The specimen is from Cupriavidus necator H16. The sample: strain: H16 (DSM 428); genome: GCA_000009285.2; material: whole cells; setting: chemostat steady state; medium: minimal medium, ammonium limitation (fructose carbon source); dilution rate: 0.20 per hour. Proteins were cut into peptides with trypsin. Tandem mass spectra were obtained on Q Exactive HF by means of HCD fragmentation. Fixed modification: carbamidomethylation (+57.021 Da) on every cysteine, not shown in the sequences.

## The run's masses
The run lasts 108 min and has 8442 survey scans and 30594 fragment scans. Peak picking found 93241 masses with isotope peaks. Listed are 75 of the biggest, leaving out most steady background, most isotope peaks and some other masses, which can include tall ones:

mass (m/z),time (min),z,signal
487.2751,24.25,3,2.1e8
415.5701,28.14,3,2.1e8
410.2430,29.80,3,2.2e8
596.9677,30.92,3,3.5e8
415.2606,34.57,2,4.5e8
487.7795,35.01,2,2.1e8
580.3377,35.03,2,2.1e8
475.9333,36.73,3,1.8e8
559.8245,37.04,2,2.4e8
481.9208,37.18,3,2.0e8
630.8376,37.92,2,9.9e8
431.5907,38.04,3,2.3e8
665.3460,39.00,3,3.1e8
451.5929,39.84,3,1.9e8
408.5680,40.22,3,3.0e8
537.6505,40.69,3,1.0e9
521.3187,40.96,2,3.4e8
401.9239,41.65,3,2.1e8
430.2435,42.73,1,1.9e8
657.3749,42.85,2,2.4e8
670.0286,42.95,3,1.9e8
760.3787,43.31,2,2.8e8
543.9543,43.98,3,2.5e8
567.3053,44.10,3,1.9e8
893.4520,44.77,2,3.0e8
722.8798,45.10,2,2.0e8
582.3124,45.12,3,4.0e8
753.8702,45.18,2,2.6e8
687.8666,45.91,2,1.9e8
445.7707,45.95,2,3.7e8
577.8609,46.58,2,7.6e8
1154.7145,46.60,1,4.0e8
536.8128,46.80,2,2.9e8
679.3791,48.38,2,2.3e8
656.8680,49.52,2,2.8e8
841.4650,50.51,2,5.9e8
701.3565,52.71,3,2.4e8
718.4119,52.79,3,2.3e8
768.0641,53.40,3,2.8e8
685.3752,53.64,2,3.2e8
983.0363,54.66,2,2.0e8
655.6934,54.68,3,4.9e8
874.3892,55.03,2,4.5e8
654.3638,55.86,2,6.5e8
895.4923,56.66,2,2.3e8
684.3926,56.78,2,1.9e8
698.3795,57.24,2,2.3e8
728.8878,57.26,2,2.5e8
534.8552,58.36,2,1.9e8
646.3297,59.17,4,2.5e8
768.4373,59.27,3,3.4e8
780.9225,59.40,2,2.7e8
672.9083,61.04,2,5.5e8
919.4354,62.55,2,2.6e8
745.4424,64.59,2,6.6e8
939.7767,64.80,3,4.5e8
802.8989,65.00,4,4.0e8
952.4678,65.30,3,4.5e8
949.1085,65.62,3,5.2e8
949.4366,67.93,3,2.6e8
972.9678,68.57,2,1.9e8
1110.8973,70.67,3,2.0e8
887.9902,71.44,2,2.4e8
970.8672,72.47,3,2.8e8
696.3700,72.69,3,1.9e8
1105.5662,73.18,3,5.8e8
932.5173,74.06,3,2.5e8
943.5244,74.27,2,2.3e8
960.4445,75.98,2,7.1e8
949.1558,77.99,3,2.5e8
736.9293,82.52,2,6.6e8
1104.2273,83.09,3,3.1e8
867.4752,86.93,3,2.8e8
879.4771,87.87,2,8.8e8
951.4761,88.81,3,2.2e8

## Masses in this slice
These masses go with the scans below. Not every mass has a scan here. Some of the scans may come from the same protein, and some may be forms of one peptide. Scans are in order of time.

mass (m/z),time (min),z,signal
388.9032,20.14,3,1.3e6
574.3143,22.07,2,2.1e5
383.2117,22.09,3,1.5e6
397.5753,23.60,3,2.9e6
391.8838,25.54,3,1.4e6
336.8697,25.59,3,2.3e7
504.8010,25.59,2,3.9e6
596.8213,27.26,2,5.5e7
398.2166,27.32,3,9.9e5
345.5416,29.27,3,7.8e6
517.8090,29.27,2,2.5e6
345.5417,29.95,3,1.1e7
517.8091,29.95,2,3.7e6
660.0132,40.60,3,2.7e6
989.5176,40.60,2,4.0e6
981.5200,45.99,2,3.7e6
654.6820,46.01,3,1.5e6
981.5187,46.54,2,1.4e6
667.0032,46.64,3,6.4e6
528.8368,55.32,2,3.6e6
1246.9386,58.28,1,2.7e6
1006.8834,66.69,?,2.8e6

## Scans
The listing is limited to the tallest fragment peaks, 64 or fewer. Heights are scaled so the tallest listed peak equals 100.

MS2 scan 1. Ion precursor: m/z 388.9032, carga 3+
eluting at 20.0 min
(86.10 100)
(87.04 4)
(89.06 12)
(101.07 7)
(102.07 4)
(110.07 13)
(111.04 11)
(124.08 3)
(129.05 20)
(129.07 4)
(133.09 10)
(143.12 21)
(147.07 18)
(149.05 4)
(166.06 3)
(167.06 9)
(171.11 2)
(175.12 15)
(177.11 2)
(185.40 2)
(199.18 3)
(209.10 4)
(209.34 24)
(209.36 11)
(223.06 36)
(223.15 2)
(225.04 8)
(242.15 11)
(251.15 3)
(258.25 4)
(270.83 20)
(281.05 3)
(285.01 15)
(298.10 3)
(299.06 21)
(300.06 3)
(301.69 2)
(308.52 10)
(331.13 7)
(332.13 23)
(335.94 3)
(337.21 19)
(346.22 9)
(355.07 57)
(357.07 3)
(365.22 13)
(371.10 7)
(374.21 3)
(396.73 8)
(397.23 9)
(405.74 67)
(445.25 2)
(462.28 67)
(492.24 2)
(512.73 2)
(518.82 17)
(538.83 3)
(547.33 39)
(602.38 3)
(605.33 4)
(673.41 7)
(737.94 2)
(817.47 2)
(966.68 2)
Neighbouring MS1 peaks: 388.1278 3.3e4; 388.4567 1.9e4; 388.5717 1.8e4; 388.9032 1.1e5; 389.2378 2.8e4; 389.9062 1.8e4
Fragment ions:
- y1 +R, 175.12
- y5, 602.38
- y5(2+), 301.69
- y6 +A, 673.41
- y6(2+), 337.21
- y7(2+) +H, 405.74
- y8(2+) +I, 462.28
- y8(3+), 308.52
- y9(2+) +I, 518.82
- y9(3+), 346.22
- y10(2+) +G, 547.33
- y10(3+), 365.22
- b2 +AG, 129.07
- b3 +I, 242.15
- y7-H2O(2+), 396.73
- y7-NH3(2+), 397.23
- y10-NH3(2+), 538.83
- a2, 101.07
- internal-GI-CO, 143.12
- internal-GI, 171.11
- internal-HA, 209.10
- internal-IH-CO, 223.15
- internal-IH, 251.15
- imm. L/I, 86.10
- imm. H, 110.07
Sequence: AGIIHATIGRR
Chance of being right: 99%

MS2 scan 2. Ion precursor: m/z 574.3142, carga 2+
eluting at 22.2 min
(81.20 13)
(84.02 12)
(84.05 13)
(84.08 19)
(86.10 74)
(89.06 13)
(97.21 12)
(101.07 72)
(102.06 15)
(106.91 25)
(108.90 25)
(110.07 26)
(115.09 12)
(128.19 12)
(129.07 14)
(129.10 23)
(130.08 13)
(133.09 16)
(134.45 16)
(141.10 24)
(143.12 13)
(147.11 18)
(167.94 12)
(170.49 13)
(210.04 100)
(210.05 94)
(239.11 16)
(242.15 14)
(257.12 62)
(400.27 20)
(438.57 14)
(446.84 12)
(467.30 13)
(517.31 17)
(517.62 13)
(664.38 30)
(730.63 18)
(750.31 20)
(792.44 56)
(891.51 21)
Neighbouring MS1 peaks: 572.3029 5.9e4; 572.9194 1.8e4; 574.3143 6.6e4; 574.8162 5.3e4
Fragment ions:
- y1 +K, 147.11
- y4 +RVD, 517.31
- y5 +F, 664.38
- y6 +Q, 792.44
- y7 +V, 891.51
- b2 +AG, 129.07
- b3 +Q, 257.12
- y1-H2O, 129.10
- b3-H2O, 239.11
- a2, 101.07
- imm. Q-NH3, 84.05
- imm. K-NH3, 84.08
Sequence: AGQVQFRVDK
Chance of being right: 99%

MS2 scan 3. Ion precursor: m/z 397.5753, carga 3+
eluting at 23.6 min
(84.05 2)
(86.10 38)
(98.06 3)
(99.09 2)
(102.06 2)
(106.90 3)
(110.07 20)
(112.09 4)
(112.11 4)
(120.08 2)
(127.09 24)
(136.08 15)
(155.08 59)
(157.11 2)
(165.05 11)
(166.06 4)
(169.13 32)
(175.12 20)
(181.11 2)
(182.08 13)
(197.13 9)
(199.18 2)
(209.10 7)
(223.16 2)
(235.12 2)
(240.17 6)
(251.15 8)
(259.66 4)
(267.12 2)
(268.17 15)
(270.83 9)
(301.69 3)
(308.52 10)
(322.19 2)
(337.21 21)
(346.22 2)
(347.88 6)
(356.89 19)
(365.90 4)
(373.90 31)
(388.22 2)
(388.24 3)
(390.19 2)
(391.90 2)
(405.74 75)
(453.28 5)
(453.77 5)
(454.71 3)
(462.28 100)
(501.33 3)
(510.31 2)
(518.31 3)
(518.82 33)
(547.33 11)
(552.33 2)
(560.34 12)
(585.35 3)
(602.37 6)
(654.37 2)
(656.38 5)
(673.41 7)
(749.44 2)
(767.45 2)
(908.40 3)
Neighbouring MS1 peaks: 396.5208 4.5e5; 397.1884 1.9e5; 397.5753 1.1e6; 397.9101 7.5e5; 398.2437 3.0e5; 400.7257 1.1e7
Relative to scan 1, this peptide measures about 26.02 Da heavier. Recurring here: scan 1's y6, y6(2+), y7(2+), y8(2+), y8(3+), y9(2+), y9(3+) and y10(2+). Moved by the same mass: scan 1's b2 to 155.08, b3 to 268.17.
Fragment ions:
- y1 +R, 175.12
- y3 +GR, 388.24
- y4 +I, 501.33
- y5 +T, 602.37
- y5(2+), 301.69
- y6 +A, 673.41
- y6(2+), 337.21
- y7(2+) +H, 405.74
- y8(2+) +I, 462.28
- y8(3+), 308.52
- y9(2+) +I, 518.82
- y9(3+), 346.22
- y10(2+) +G, 547.33
- b1 +(+26)-A, 98.06
- b2 +G, 155.08
- b3 +I, 268.17
- b5 +IH, 518.31
- b5(2+), 259.66
- y1-H2O, 157.11
- y5-NH3, 585.35
- y6-NH3, 656.38
- y8-H2O(2+), 453.28
- y8-NH3(2+), 453.77
- y9-NH3(2+), 510.31
- a2, 127.09
- a3, 240.17
- p-NH3(3+), 391.90
- internal-HA-CO, 181.11
- internal-HA, 209.10
- internal-IH-CO, 223.16
- internal-IH, 251.15
- internal-IHA, 322.19
- imm. L/I, 86.10
- imm. H, 110.07
- imm. R-NH3, 112.09
Sequence: (+26)-AGIIHATIGRR
Chance of being right: 85%

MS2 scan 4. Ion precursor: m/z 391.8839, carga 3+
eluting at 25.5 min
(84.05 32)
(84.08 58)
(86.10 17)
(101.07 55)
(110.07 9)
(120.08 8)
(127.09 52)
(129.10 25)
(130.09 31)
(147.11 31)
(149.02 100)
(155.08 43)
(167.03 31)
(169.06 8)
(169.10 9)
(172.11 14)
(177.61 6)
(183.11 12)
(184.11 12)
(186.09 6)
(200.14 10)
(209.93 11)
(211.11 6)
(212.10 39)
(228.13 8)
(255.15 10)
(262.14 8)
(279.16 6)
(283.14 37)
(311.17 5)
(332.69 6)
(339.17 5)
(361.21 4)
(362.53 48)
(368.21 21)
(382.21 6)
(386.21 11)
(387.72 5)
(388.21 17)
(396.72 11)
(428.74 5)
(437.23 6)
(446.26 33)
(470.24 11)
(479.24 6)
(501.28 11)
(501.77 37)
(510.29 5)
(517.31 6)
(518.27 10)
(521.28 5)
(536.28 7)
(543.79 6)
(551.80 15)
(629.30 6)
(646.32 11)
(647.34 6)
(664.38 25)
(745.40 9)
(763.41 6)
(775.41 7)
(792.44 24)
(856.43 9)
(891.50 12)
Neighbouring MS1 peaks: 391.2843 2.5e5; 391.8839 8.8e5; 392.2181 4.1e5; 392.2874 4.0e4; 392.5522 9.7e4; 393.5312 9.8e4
Compared with scan 2, the neutral mass is about 26.02 Da heavier. Shared peaks include scan 2's y1, y4, y5, y6 and y7. Moved by the same mass: that scan's b2 to 155.08, b3 to 283.14.
Fragment ions:
- y1 +K, 147.11
- y2 +D, 262.14
- y3 +V, 361.21
- y4 +R, 517.31
- y5 +F, 664.38
- y5(2+), 332.69
- y6 +Q, 792.44
- y6(2+), 396.72
- y7 +V, 891.50
- y7(2+), 446.26
- y8(2+) +Q, 510.29
- b2 +(+26)-AG, 155.08
- b3 +Q, 283.14
- b4 +V, 382.21
- y1-H2O, 129.10
- y1-NH3, 130.09
- y6-NH3, 775.41
- y6-H2O(2+), 387.72
- y6-NH3(2+), 388.21
- y8-H2O(2+), 501.28
- y8-NH3(2+), 501.77
- a2, 127.09
- a3, 255.15
- p-NH3(3+), 386.21
- internal-GQ, 186.09
- internal-QV-CO, 200.14
- internal-QV, 228.13
- internal-FRVD, 518.27
- imm. Q-NH3, 84.05
- imm. K-NH3, 84.08
- imm. Q, 101.07
- imm. F, 120.08
Sequence: (+26)-AGQVQFRVDK
Chance of being right: 60%

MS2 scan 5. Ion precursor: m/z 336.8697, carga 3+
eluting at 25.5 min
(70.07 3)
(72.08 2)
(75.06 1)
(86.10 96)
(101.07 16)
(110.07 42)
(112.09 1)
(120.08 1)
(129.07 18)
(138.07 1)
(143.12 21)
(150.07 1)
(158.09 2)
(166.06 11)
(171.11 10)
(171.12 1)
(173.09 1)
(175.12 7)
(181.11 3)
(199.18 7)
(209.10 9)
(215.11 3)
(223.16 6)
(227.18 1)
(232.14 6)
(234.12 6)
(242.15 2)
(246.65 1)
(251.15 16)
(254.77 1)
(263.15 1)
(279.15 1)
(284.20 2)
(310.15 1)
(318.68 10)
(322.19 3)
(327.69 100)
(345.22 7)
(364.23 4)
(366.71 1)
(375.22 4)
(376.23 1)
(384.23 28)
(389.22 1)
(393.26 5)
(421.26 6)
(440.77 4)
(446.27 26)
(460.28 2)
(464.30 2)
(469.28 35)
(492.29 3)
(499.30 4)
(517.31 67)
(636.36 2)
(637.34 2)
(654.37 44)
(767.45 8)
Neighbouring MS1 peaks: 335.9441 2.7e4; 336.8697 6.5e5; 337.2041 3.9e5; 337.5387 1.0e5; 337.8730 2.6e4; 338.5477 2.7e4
Compared with scan 1, this peptide measures about 156.10 Da lighter. Recurring here: scan 1's b2, b3 and y1. Shifted by that mass, divided by the ion's charge: that scan's y5 to 446.27 (y4 here), y6 to 517.31 (y5 here), y7(2+) to 327.69 (y6(2+) here), y8(2+) to 384.23 (y7(2+) here), y9(2+) to 440.77 (y8(2+) here).
Fragment ions:
- y1 +R, 175.12
- y2 +G, 232.14
- y3 +I, 345.22
- y4 +T, 446.27
- y5 +A, 517.31
- y6 +H, 654.37
- y6(2+), 327.69
- y7 +I, 767.45
- y7(2+), 384.23
- y8(2+) +I, 440.77
- y9(2+) +G, 469.28
- b2 +AG, 129.07
- b3 +I, 242.15
- b5 +IH, 492.29
- b5(2+), 246.65
- y1-NH3, 158.09
- y2-NH3, 215.11
- y5-H2O, 499.30
- y6-H2O, 636.36
- y6-NH3, 637.34
- y6-H2O(2+), 318.68
- y7-H2O(2+), 375.22
- y9-H2O(2+), 460.28
- a2, 101.07
- a5, 464.30
- internal-GI-CO, 143.12
- internal-GI, 171.11
- internal-AT, 173.09
- internal-HA-CO, 181.11
- internal-II-CO, 199.18
- internal-HA, 209.10
- internal-IH-CO, 223.16
- internal-II, 227.18
- internal-IH, 251.15
- internal-GII, 284.20
- internal-HAT, 310.15
- internal-IHA, 322.19
- internal-IIH, 364.23
- internal-GIIH, 421.26
- imm. L/I, 86.10
- imm. H, 110.07
- imm. R-NH3, 112.09
Sequence: AGIIHATIGR
Chance of being right: 99%

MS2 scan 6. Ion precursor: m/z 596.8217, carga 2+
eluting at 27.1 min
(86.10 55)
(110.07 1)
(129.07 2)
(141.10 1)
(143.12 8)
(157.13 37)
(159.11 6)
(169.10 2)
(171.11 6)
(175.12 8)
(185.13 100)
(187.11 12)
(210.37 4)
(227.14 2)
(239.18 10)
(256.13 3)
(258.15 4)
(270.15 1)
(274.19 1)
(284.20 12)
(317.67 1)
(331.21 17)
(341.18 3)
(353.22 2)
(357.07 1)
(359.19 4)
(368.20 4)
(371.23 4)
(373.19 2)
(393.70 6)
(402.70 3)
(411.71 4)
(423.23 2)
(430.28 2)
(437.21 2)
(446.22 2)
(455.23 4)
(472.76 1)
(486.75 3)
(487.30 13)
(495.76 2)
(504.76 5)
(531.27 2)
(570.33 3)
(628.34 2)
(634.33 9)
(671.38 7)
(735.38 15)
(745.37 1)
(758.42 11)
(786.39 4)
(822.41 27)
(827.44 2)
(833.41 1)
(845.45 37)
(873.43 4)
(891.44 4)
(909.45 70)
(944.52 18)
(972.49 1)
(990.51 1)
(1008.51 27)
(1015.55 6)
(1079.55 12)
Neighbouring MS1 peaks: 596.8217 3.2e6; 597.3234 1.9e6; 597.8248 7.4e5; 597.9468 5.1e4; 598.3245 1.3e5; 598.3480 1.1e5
Fragment ions:
- y1 +R, 175.12
- y2 +V, 274.19
- y3 +G, 331.21
- y4 +V, 430.28
- y5 +G, 487.30
- y6 +M(ox), 634.33
- y6(2+), 317.67
- y7 +T, 735.38
- y7(2+), 368.20
- y8 +S, 822.41
- y8(2+), 411.71
- y9 +S, 909.45
- y9(2+), 455.23
- y10 +V, 1008.51
- y10(2+), 504.76
- y11 +A, 1079.55
- b2 +IA, 185.13
- b3 +V, 284.20
- b4 +S, 371.23
- y6-CH4SO, 570.33
- y7-CH4SO, 671.38
- y7-H2O(2+), 359.19
- y8-CH4SO, 758.42
- y8-H2O(2+), 402.70
- y9-CH4SO, 845.45
- y9-H2O, 891.44
- y9-CH4SO(2+), 423.23
- y9-H2O(2+), 446.22
- y10-CH4SO, 944.52
- y10-H2O, 990.51
- y10-CH4SO(2+), 472.76
- y10-H2O(2+), 495.76
- y11-CH4SO, 1015.55
- y11-H2O(2+), 531.27
- b4-H2O, 353.22
- a2, 157.13
- internal-AV-CO, 143.12
- internal-VS-CO, 159.11
- internal-VS-H2O, 169.10
- internal-AV, 171.11
- internal-VS, 187.11
- internal-AVS, 258.15
- imm. L/I, 86.10
Sequence: IAVSSTM(ox)GVGVR
Chance of being right: 99%

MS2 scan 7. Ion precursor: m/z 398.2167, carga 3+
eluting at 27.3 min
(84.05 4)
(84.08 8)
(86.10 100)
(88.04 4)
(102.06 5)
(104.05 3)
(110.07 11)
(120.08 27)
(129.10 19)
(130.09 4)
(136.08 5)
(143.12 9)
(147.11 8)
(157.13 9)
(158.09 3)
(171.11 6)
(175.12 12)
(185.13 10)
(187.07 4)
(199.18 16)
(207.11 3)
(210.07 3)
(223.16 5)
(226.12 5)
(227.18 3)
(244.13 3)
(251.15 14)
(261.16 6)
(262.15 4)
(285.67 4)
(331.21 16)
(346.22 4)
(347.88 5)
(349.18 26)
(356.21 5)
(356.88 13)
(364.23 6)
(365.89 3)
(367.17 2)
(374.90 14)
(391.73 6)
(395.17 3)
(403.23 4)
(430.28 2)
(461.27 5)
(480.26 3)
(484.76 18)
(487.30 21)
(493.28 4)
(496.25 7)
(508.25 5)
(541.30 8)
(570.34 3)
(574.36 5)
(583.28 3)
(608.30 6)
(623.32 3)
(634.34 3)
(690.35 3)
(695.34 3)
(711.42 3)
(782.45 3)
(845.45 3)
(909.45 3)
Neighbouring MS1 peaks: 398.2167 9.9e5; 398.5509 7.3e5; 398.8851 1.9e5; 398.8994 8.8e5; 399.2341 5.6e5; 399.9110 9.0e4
Same neutral mass as scan 6, at another charge and at about the same time. The peaks in common include that scan's b2, y1, y3, y4, y5, y6 and y9.
Fragment ions:
- y1 +R, 175.12
- y3 +GV, 331.21
- y4 +V, 430.28
- y5 +G, 487.30
- y6 +M(ox), 634.34
- y9 +SST, 909.45
- b2 +IA, 185.13
- y1-NH3, 158.09
- y6-CH4SO, 570.34
- y9-CH4SO, 845.45
- y10-NH3(2+), 496.25
- b6-H2O, 541.30
- a2, 157.13
- imm. L/I, 86.10
- imm. M, 104.05
Sequence: IAVSSTM(ox)GVGVR
Chance of being right: 99%
Further peaks fit a co-eluting peptide: ILGEAHITVNK, 3+, precursor 398.90. Ions: y1 147.11, b2 227.18, y2 261.16, y4 461.27, y5 574.36, y6 711.42, y7 782.45

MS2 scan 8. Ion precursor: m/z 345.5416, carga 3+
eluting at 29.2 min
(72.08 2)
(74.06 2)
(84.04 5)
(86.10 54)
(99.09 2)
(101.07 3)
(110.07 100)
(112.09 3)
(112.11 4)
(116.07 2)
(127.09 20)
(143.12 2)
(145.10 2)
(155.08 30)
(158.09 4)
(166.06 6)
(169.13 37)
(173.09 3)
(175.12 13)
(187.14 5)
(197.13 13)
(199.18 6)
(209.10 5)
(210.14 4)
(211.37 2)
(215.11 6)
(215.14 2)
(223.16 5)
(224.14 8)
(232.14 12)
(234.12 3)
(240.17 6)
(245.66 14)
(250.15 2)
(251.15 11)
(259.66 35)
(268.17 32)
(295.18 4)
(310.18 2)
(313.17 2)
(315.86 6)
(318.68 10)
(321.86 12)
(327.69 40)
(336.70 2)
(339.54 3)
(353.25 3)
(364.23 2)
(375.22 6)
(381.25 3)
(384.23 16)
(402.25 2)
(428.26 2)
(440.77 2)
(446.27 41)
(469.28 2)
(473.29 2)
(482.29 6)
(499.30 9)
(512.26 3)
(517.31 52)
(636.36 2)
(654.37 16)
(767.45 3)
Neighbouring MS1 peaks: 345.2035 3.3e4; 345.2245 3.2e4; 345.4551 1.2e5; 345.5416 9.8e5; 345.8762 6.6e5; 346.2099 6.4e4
Compared with scan 5, the neutral mass is about 26.02 Da heavier. Shared peaks include that scan's y4, y5, y6, y6(2+), y7, y7(2+), y8(2+) and y9(2+). Shifted by that mass, divided by the ion's charge: that scan's b2 to 155.08, b3 to 268.17, b5(2+) to 259.66.
Fragment ions:
- y1 +R, 175.12
- y2 +G, 232.14
- y4 +TI, 446.27
- y5 +A, 517.31
- y6 +H, 654.37
- y6(2+), 327.69
- y7 +I, 767.45
- y7(2+), 384.23
- y8(2+) +I, 440.77
- y9(2+) +G, 469.28
- b2 +(+26)-AG, 155.08
- b3 +I, 268.17
- b4 +I, 381.25
- b5(2+) +H, 259.66
- b6(2+) +A, 295.18
- b8(2+) +TI, 402.25
- y1-NH3, 158.09
- y2-NH3, 215.11
- y4-H2O, 428.26
- y5-H2O, 499.30
- y6-H2O, 636.36
- y6-H2O(2+), 318.68
- y7-H2O(2+), 375.22
- b3-H2O, 250.15
- b7-H2O(2+), 336.70
- a2, 127.09
- a3, 240.17
- a4, 353.25
- p-H2O(3+), 339.54
- internal-AT-CO, 145.10
- internal-AT, 173.09
- internal-TI-CO, 187.14
- internal-TI-H2O, 197.13
- internal-HA, 209.10
- internal-TI, 215.14
- internal-IH-CO, 223.16
- internal-IH, 251.15
- internal-IIH, 364.23
- imm. T, 74.06
- imm. L/I, 86.10
- imm. H, 110.07
- imm. R-NH3, 112.09
Sequence: (+26)-AGIIHATIGR
Chance of being right: 85%

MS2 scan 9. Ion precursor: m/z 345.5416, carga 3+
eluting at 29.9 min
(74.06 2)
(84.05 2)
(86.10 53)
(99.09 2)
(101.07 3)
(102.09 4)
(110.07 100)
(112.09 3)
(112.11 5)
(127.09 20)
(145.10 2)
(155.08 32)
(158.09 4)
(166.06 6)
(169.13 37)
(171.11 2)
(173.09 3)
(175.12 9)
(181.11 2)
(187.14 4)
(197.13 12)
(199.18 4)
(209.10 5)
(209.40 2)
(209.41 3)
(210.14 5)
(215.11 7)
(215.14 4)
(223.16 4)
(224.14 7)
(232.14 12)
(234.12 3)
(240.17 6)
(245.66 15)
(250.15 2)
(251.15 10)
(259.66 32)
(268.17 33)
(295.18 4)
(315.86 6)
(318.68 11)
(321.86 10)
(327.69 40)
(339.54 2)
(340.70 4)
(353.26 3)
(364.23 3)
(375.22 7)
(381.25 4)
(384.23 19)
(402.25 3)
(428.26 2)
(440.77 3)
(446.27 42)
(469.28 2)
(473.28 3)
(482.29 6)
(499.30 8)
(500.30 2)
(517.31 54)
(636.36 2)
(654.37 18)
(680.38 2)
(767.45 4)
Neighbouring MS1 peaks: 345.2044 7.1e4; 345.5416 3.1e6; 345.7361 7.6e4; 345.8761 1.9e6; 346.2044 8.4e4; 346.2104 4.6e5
Same precursor as scan 8. The peaks in common include scan 8's y4, y5, y6, y6(2+), y7, y7(2+), y8(2+) and y9(2+).
Fragment ions:
- y1 +R, 175.12
- y2 +G, 232.14
- y4 +TI, 446.27
- y5 +A, 517.31
- y6 +H, 654.37
- y6(2+), 327.69
- y7 +I, 767.45
- y7(2+), 384.23
- y8(2+) +I, 440.77
- y9(2+) +G, 469.28
- b2 +(+26)-AG, 155.08
- b3 +I, 268.17
- b4 +I, 381.25
- b5(2+) +H, 259.66
- b6(2+) +A, 295.18
- b8(2+) +TI, 402.25
- y1-NH3, 158.09
- y2-NH3, 215.11
- y4-H2O, 428.26
- y5-H2O, 499.30
- y6-H2O, 636.36
- y6-H2O(2+), 318.68
- y7-H2O(2+), 375.22
- b3-H2O, 250.15
- b5-H2O, 500.30
- a2, 127.09
- a3, 240.17
- a4, 353.26
- p-H2O(3+), 339.54
- internal-AT-CO, 145.10
- internal-GI, 171.11
- internal-AT, 173.09
- internal-HA-CO, 181.11
- internal-TI-CO, 187.14
- internal-TI-H2O, 197.13
- internal-HA, 209.10
- internal-TI, 215.14
- internal-IH-CO, 223.16
- internal-IH, 251.15
- internal-IIH, 364.23
- imm. T, 74.06
- imm. L/I, 86.10
- imm. H, 110.07
- imm. R-NH3, 112.09
Sequence: (+26)-AGIIHATIGR
Chance of being right: 85%

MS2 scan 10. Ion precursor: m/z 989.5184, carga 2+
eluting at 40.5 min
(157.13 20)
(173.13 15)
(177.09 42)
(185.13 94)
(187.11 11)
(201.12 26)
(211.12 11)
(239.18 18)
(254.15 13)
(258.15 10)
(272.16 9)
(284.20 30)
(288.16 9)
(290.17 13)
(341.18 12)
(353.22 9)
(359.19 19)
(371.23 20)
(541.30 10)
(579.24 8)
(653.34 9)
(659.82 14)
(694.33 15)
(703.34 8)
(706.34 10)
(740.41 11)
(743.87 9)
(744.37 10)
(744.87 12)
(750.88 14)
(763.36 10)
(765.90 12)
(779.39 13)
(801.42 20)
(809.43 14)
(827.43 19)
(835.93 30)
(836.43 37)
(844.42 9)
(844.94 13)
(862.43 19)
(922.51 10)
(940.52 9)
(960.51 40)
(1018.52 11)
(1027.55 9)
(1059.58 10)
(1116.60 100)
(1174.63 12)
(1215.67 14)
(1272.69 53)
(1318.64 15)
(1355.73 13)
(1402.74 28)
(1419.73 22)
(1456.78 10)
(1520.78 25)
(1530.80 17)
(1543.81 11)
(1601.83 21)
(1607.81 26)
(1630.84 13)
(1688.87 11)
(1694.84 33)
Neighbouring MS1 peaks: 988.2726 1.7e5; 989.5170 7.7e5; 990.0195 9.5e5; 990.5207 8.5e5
Compared with scan 6, the neutral mass is about 785.39 Da heavier. Shared peaks include scan 6's b2, b3 and b4. Shifted by that mass: that scan's y1 to 960.51 (y9 here), y2 to 1059.58 (y10 here), y3 to 1116.60 (y11 here), y4 to 1215.67 (y12 here), y5 to 1272.69 (y13 here).
Fragment ions:
- y2 +SA, 177.09
- y3 +L, 290.17
- y9, 960.51
- y10 +V, 1059.58
- y11 +G, 1116.60
- y12 +V, 1215.67
- y13 +G, 1272.69
- y14 +M(ox), 1419.73
- y15 +T, 1520.78
- y16 +S, 1607.81
- y17 +S, 1694.84
- b2 +IA, 185.13
- b3 +V, 284.20
- b4 +S, 371.23
- b7 +STM(ox), 706.34
- b8 +G, 763.36
- b9 +V, 862.43
- b11 +GV, 1018.52
- b12 +R, 1174.63
- b14 +VE, 1402.74
- b15 +Q, 1530.80
- b15(2+), 765.90
- b16 +A, 1601.83
- b16(2+), 801.42
- b17 +S, 1688.87
- b17(2+), 844.94
- y3-H2O, 272.16
- y4-H2O, 359.19
- y14-CH4SO, 1355.73
- y15-CH4SO, 1456.78
- y16-CH4SO, 1543.81
- y17-CH4SO, 1630.84
- b4-H2O, 353.22
- b6-H2O, 541.30
- b9-H2O, 844.42
- b17-H2O(2+), 835.93
- a2, 157.13
- internal-SL-CO, 173.13
- internal-VS, 187.11
- internal-SL, 201.12
- internal-AVS, 258.15
- internal-SLS, 288.16
- b17-H2O(2+) 13C, 836.43
Sequence: IAVSSTM(ox)GVGVRVEQASLSA
Chance of being right: 99%

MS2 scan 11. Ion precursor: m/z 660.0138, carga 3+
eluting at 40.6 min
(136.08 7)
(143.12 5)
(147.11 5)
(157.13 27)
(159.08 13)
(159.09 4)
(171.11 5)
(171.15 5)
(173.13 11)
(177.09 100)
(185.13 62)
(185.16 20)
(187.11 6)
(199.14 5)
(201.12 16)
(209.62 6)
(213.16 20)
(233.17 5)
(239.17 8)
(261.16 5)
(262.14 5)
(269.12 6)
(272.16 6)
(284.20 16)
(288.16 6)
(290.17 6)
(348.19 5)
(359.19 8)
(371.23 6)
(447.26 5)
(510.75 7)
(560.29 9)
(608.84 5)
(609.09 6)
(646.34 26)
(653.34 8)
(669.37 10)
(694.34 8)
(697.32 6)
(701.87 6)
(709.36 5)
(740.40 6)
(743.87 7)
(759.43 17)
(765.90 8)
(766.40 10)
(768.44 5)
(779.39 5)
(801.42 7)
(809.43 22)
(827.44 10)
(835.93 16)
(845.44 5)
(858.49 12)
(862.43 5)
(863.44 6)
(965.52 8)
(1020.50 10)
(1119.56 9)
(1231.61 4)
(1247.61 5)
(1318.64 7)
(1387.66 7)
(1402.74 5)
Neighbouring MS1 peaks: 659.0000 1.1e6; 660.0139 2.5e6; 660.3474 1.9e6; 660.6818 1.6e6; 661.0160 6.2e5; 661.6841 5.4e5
Same neutral mass as scan 10, in a different charge state and at about the same time. The peaks in common include scan 10's b3, b4, b9, b14, b15(2+), b16(2+), y2 and y3.
Fragment ions:
- y2 +SA, 177.09
- y3 +L, 290.17
- b2 +IA, 185.13
- b3 +V, 284.20
- b4 +S, 371.23
- b9, 862.43
- b14, 1402.74
- b14(2+), 701.87
- b15(2+) +Q, 765.90
- b16(2+) +A, 801.42
- y2-H2O, 159.08
- y3-H2O, 272.16
- y4-H2O, 359.19
- b17-H2O(2+), 835.93
- a2, 157.13
- internal-AV-CO, 143.12
- internal-AV, 171.11
- internal-SL-CO, 173.13
- internal-VS, 187.11
- internal-SL, 201.12
- internal-SLS, 288.16
- b15(2+) 13C, 766.40
- b9 13C, 863.44
Sequence: IAVSSTM(ox)GVGVRVEQASLSA
Chance of being right: 90%

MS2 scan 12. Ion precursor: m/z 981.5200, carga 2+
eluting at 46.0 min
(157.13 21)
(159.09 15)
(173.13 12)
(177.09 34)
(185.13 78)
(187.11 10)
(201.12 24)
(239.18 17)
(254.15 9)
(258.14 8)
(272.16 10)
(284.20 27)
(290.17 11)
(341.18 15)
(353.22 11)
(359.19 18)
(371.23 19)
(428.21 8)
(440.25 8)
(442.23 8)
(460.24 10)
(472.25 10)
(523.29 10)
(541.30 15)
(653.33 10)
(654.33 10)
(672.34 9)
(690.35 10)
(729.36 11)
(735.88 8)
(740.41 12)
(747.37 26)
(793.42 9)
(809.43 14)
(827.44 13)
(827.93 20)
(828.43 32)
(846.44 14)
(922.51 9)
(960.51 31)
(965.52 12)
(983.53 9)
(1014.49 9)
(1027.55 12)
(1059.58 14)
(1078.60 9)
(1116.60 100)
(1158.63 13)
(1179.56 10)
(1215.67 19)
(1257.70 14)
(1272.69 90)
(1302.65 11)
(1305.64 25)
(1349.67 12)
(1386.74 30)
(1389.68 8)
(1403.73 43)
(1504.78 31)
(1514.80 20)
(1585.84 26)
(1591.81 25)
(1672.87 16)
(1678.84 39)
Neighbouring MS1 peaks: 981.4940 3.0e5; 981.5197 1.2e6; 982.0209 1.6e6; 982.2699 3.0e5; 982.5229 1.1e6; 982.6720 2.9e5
Against scan 11, the neutral mass is about 15.99 Da lighter. Recurring here: scan 11's b2, b3, b4, y2 and y3. Moved by the same mass, divided by the ion's charge: scan 11's b9 to 846.44, b14 to 1386.74, b16(2+) to 793.42.
Fragment ions:
- y2 +SA, 177.09
- y3 +L, 290.17
- y9, 960.51
- y10 +V, 1059.58
- y11 +G, 1116.60
- y12 +V, 1215.67
- y13 +G, 1272.69
- y14 +M, 1403.73
- y15 +T, 1504.78
- y16 +S, 1591.81
- y17 +S, 1678.84
- b2 +IA, 185.13
- b3 +V, 284.20
- b4 +S, 371.23
- b7 +STM, 690.35
- b8 +G, 747.37
- b9 +V, 846.44
- b12 +GVR, 1158.63
- b13 +V, 1257.70
- b14 +E, 1386.74
- b15 +Q, 1514.80
- b16 +A, 1585.84
- b16(2+), 793.42
- b17 +S, 1672.87
- y3-H2O, 272.16
- y4-H2O, 359.19
- b4-H2O, 353.22
- b5-H2O, 440.25
- b6-H2O, 541.30
- b7-H2O, 672.34
- b8-H2O, 729.36
- b9-H2O, 828.43
- b17-H2O(2+), 827.93
- a2, 157.13
- internal-SL-CO, 173.13
- internal-VS, 187.11
- internal-SL, 201.12
- internal-AVS, 258.14
- internal-VEQA, 428.21
Sequence: IAVSSTMGVGVRVEQASLSA
Chance of being right: 99%

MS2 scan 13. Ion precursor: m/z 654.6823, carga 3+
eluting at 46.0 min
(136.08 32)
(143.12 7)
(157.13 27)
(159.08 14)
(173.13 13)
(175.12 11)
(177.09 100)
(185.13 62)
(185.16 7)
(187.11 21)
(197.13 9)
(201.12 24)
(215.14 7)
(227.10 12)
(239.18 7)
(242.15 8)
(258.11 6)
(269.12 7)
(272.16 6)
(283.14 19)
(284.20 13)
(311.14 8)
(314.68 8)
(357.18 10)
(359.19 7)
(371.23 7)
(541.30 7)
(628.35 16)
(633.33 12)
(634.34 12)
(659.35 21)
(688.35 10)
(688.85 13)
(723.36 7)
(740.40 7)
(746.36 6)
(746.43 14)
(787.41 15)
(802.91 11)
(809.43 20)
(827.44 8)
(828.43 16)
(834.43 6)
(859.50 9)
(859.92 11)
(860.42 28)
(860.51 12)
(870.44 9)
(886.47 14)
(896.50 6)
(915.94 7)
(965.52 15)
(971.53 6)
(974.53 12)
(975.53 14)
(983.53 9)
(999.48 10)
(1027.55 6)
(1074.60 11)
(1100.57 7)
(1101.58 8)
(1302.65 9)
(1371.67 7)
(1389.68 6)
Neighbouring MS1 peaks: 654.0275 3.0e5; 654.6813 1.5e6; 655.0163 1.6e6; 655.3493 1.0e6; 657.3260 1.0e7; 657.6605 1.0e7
Same neutral mass as scan 12, at another charge and at about the same time. Recurring here: that scan's b2, b3, b4 and y2.
Fragment ions:
- y2 +SA, 177.09
- b2 +IA, 185.13
- b3 +V, 284.20
- b4 +S, 371.23
- y2-H2O, 159.08
- y3-H2O, 272.16
- y4-H2O, 359.19
- y16-H2O(2+), 787.41
- b6-H2O, 541.30
- b9-H2O, 828.43
- a2, 157.13
- internal-VEQ, 357.18
Sequence: IAVSSTMGVGVRVEQASLSA
Chance of being right: 60%

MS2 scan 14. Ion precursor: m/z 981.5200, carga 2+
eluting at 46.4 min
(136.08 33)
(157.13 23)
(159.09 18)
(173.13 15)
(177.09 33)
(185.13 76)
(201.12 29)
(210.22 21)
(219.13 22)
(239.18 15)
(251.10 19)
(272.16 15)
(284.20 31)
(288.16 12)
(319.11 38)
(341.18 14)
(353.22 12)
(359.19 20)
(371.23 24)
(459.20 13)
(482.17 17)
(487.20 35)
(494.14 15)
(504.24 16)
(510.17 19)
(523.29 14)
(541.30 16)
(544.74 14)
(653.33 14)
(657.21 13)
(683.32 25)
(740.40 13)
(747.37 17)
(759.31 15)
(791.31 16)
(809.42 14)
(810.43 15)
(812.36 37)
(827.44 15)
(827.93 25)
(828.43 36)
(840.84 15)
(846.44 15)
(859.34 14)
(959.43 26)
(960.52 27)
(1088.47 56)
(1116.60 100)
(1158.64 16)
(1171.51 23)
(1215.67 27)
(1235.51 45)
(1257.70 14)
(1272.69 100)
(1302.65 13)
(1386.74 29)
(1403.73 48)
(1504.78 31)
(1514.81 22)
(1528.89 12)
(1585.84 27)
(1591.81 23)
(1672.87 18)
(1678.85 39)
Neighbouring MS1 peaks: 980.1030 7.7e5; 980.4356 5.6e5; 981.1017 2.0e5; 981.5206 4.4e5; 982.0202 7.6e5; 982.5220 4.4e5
The same precursor as scan 12 and at about the same time. The peaks in common include scan 12's y9, y11, y12, y13, y14, y15, y16 and y17.
Fragment ions:
- y2 +SA, 177.09
- y9, 960.52
- y11 +GV, 1116.60
- y12 +V, 1215.67
- y13 +G, 1272.69
- y14 +M, 1403.73
- y15 +T, 1504.78
- y16 +S, 1591.81
- y17 +S, 1678.85
- b2 +IA, 185.13
- b3 +V, 284.20
- b4 +S, 371.23
- b8, 747.37
- b9 +V, 846.44
- b12 +GVR, 1158.64
- b13 +V, 1257.70
- b14 +E, 1386.74
- b15 +Q, 1514.81
- b16 +A, 1585.84
- b17 +S, 1672.87
- y3-H2O, 272.16
- y4-H2O, 359.19
- b4-H2O, 353.22
- b6-H2O, 541.30
- b9-H2O, 828.43
- b17-H2O(2+), 827.93
- a2, 157.13
- internal-SL-CO, 173.13
- internal-SL, 201.12
- internal-SLS, 288.16
Sequence: IAVSSTMGVGVRVEQASLSA
Chance of being right: 99%

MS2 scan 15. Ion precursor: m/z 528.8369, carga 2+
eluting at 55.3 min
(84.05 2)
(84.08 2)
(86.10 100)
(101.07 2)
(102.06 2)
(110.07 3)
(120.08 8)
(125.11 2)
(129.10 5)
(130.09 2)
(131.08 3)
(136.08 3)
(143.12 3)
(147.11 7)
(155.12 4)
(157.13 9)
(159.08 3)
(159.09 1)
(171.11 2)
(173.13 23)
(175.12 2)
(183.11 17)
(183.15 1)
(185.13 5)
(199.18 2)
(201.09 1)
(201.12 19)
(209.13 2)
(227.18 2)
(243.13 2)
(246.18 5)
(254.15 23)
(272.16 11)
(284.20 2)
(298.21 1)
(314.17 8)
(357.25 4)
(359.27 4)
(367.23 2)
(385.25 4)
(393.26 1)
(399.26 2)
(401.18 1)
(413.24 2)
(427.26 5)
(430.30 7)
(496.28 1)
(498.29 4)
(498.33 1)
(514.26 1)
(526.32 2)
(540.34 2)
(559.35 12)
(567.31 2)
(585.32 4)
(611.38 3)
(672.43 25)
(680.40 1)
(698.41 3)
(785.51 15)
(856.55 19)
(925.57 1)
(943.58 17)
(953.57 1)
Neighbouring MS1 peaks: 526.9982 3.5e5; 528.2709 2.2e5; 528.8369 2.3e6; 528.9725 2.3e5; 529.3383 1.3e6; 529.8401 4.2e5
Fragment ions:
- y1 +K, 147.11
- y2 +V, 246.18
- y3 +L, 359.27
- y4 +A, 430.30
- y5 +E, 559.35
- y6 +L, 672.43
- y7 +L, 785.51
- y7(2+), 393.26
- y8 +A, 856.55
- y9 +S, 943.58
- b2 +LS, 201.12
- b3 +A, 272.16
- b4 +L, 385.25
- b5 +L, 498.33
- b7 +EA, 698.41
- y1-H2O, 129.10
- y1-NH3, 130.09
- y9-H2O, 925.57
- b2-H2O, 183.11
- b3-H2O, 254.15
- b4-H2O, 367.23
- b7-H2O, 680.40
- a2, 173.13
- a4, 357.25
- internal-SA-CO, 131.08
- internal-AL-CO, 157.13
- internal-SA, 159.08
- internal-AL, 185.13
- internal-LL-CO, 199.18
- internal-EA, 201.09
- internal-LL, 227.18
- internal-LE, 243.13
- internal-ALV, 284.20
- internal-ALL, 298.21
- internal-LEA, 314.17
- internal-EALV, 413.24
- internal-ALLE, 427.26
- imm. E-H2O, 84.05
- imm. K-NH3, 84.08
- imm. L/I, 86.10
- imm. E, 102.06
Sequence: LSALLEALVK
Chance of being right: 99%

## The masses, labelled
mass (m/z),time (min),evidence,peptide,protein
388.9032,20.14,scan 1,AGIIHATIGRR,rplA
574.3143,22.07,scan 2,AGQVQFRVDK,rplA
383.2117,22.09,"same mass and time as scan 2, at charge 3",AGQVQFRVDK,rplA
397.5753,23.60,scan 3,(+26)-AGIIHATIGRR,rplA
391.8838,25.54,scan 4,(+26)-AGQVQFRVDK (uncertain),"rplA, if the peptide is right"
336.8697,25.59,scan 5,AGIIHATIGR,rplA
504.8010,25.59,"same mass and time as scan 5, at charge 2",AGIIHATIGR,rplA
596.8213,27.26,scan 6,IAVSSTM(ox)GVGVR,rplA
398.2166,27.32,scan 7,IAVSSTM(ox)GVGVR,rplA
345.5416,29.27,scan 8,(+26)-AGIIHATIGR,rplA
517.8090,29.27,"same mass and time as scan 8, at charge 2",(+26)-AGIIHATIGR,rplA
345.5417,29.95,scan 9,(+26)-AGIIHATIGR,rplA
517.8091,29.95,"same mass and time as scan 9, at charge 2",(+26)-AGIIHATIGR,rplA
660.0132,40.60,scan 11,IAVSSTM(ox)GVGVRVEQASLSA,rplA
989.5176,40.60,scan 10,IAVSSTM(ox)GVGVRVEQASLSA,rplA
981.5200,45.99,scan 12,IAVSSTMGVGVRVEQASLSA,rplA
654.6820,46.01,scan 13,IAVSSTMGVGVRVEQASLSA (uncertain),"rplA, if the peptide is right"
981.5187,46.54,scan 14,IAVSSTMGVGVRVEQASLSA,rplA
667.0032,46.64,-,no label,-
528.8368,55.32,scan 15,LSALLEALVK,rplA
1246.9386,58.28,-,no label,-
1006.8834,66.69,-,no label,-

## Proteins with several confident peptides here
- Scans 1, 2, 3, 5, 6, 7, 8, 9, 10, 11, 12, 14 and 15: 6 peptides of Large ribosomal subunit protein uL1 (rplA, Q0K603). These scans cover residues 158-178, 189-198 and 212-231 of its 231 residues. Scans 4 and 13 may belong here too.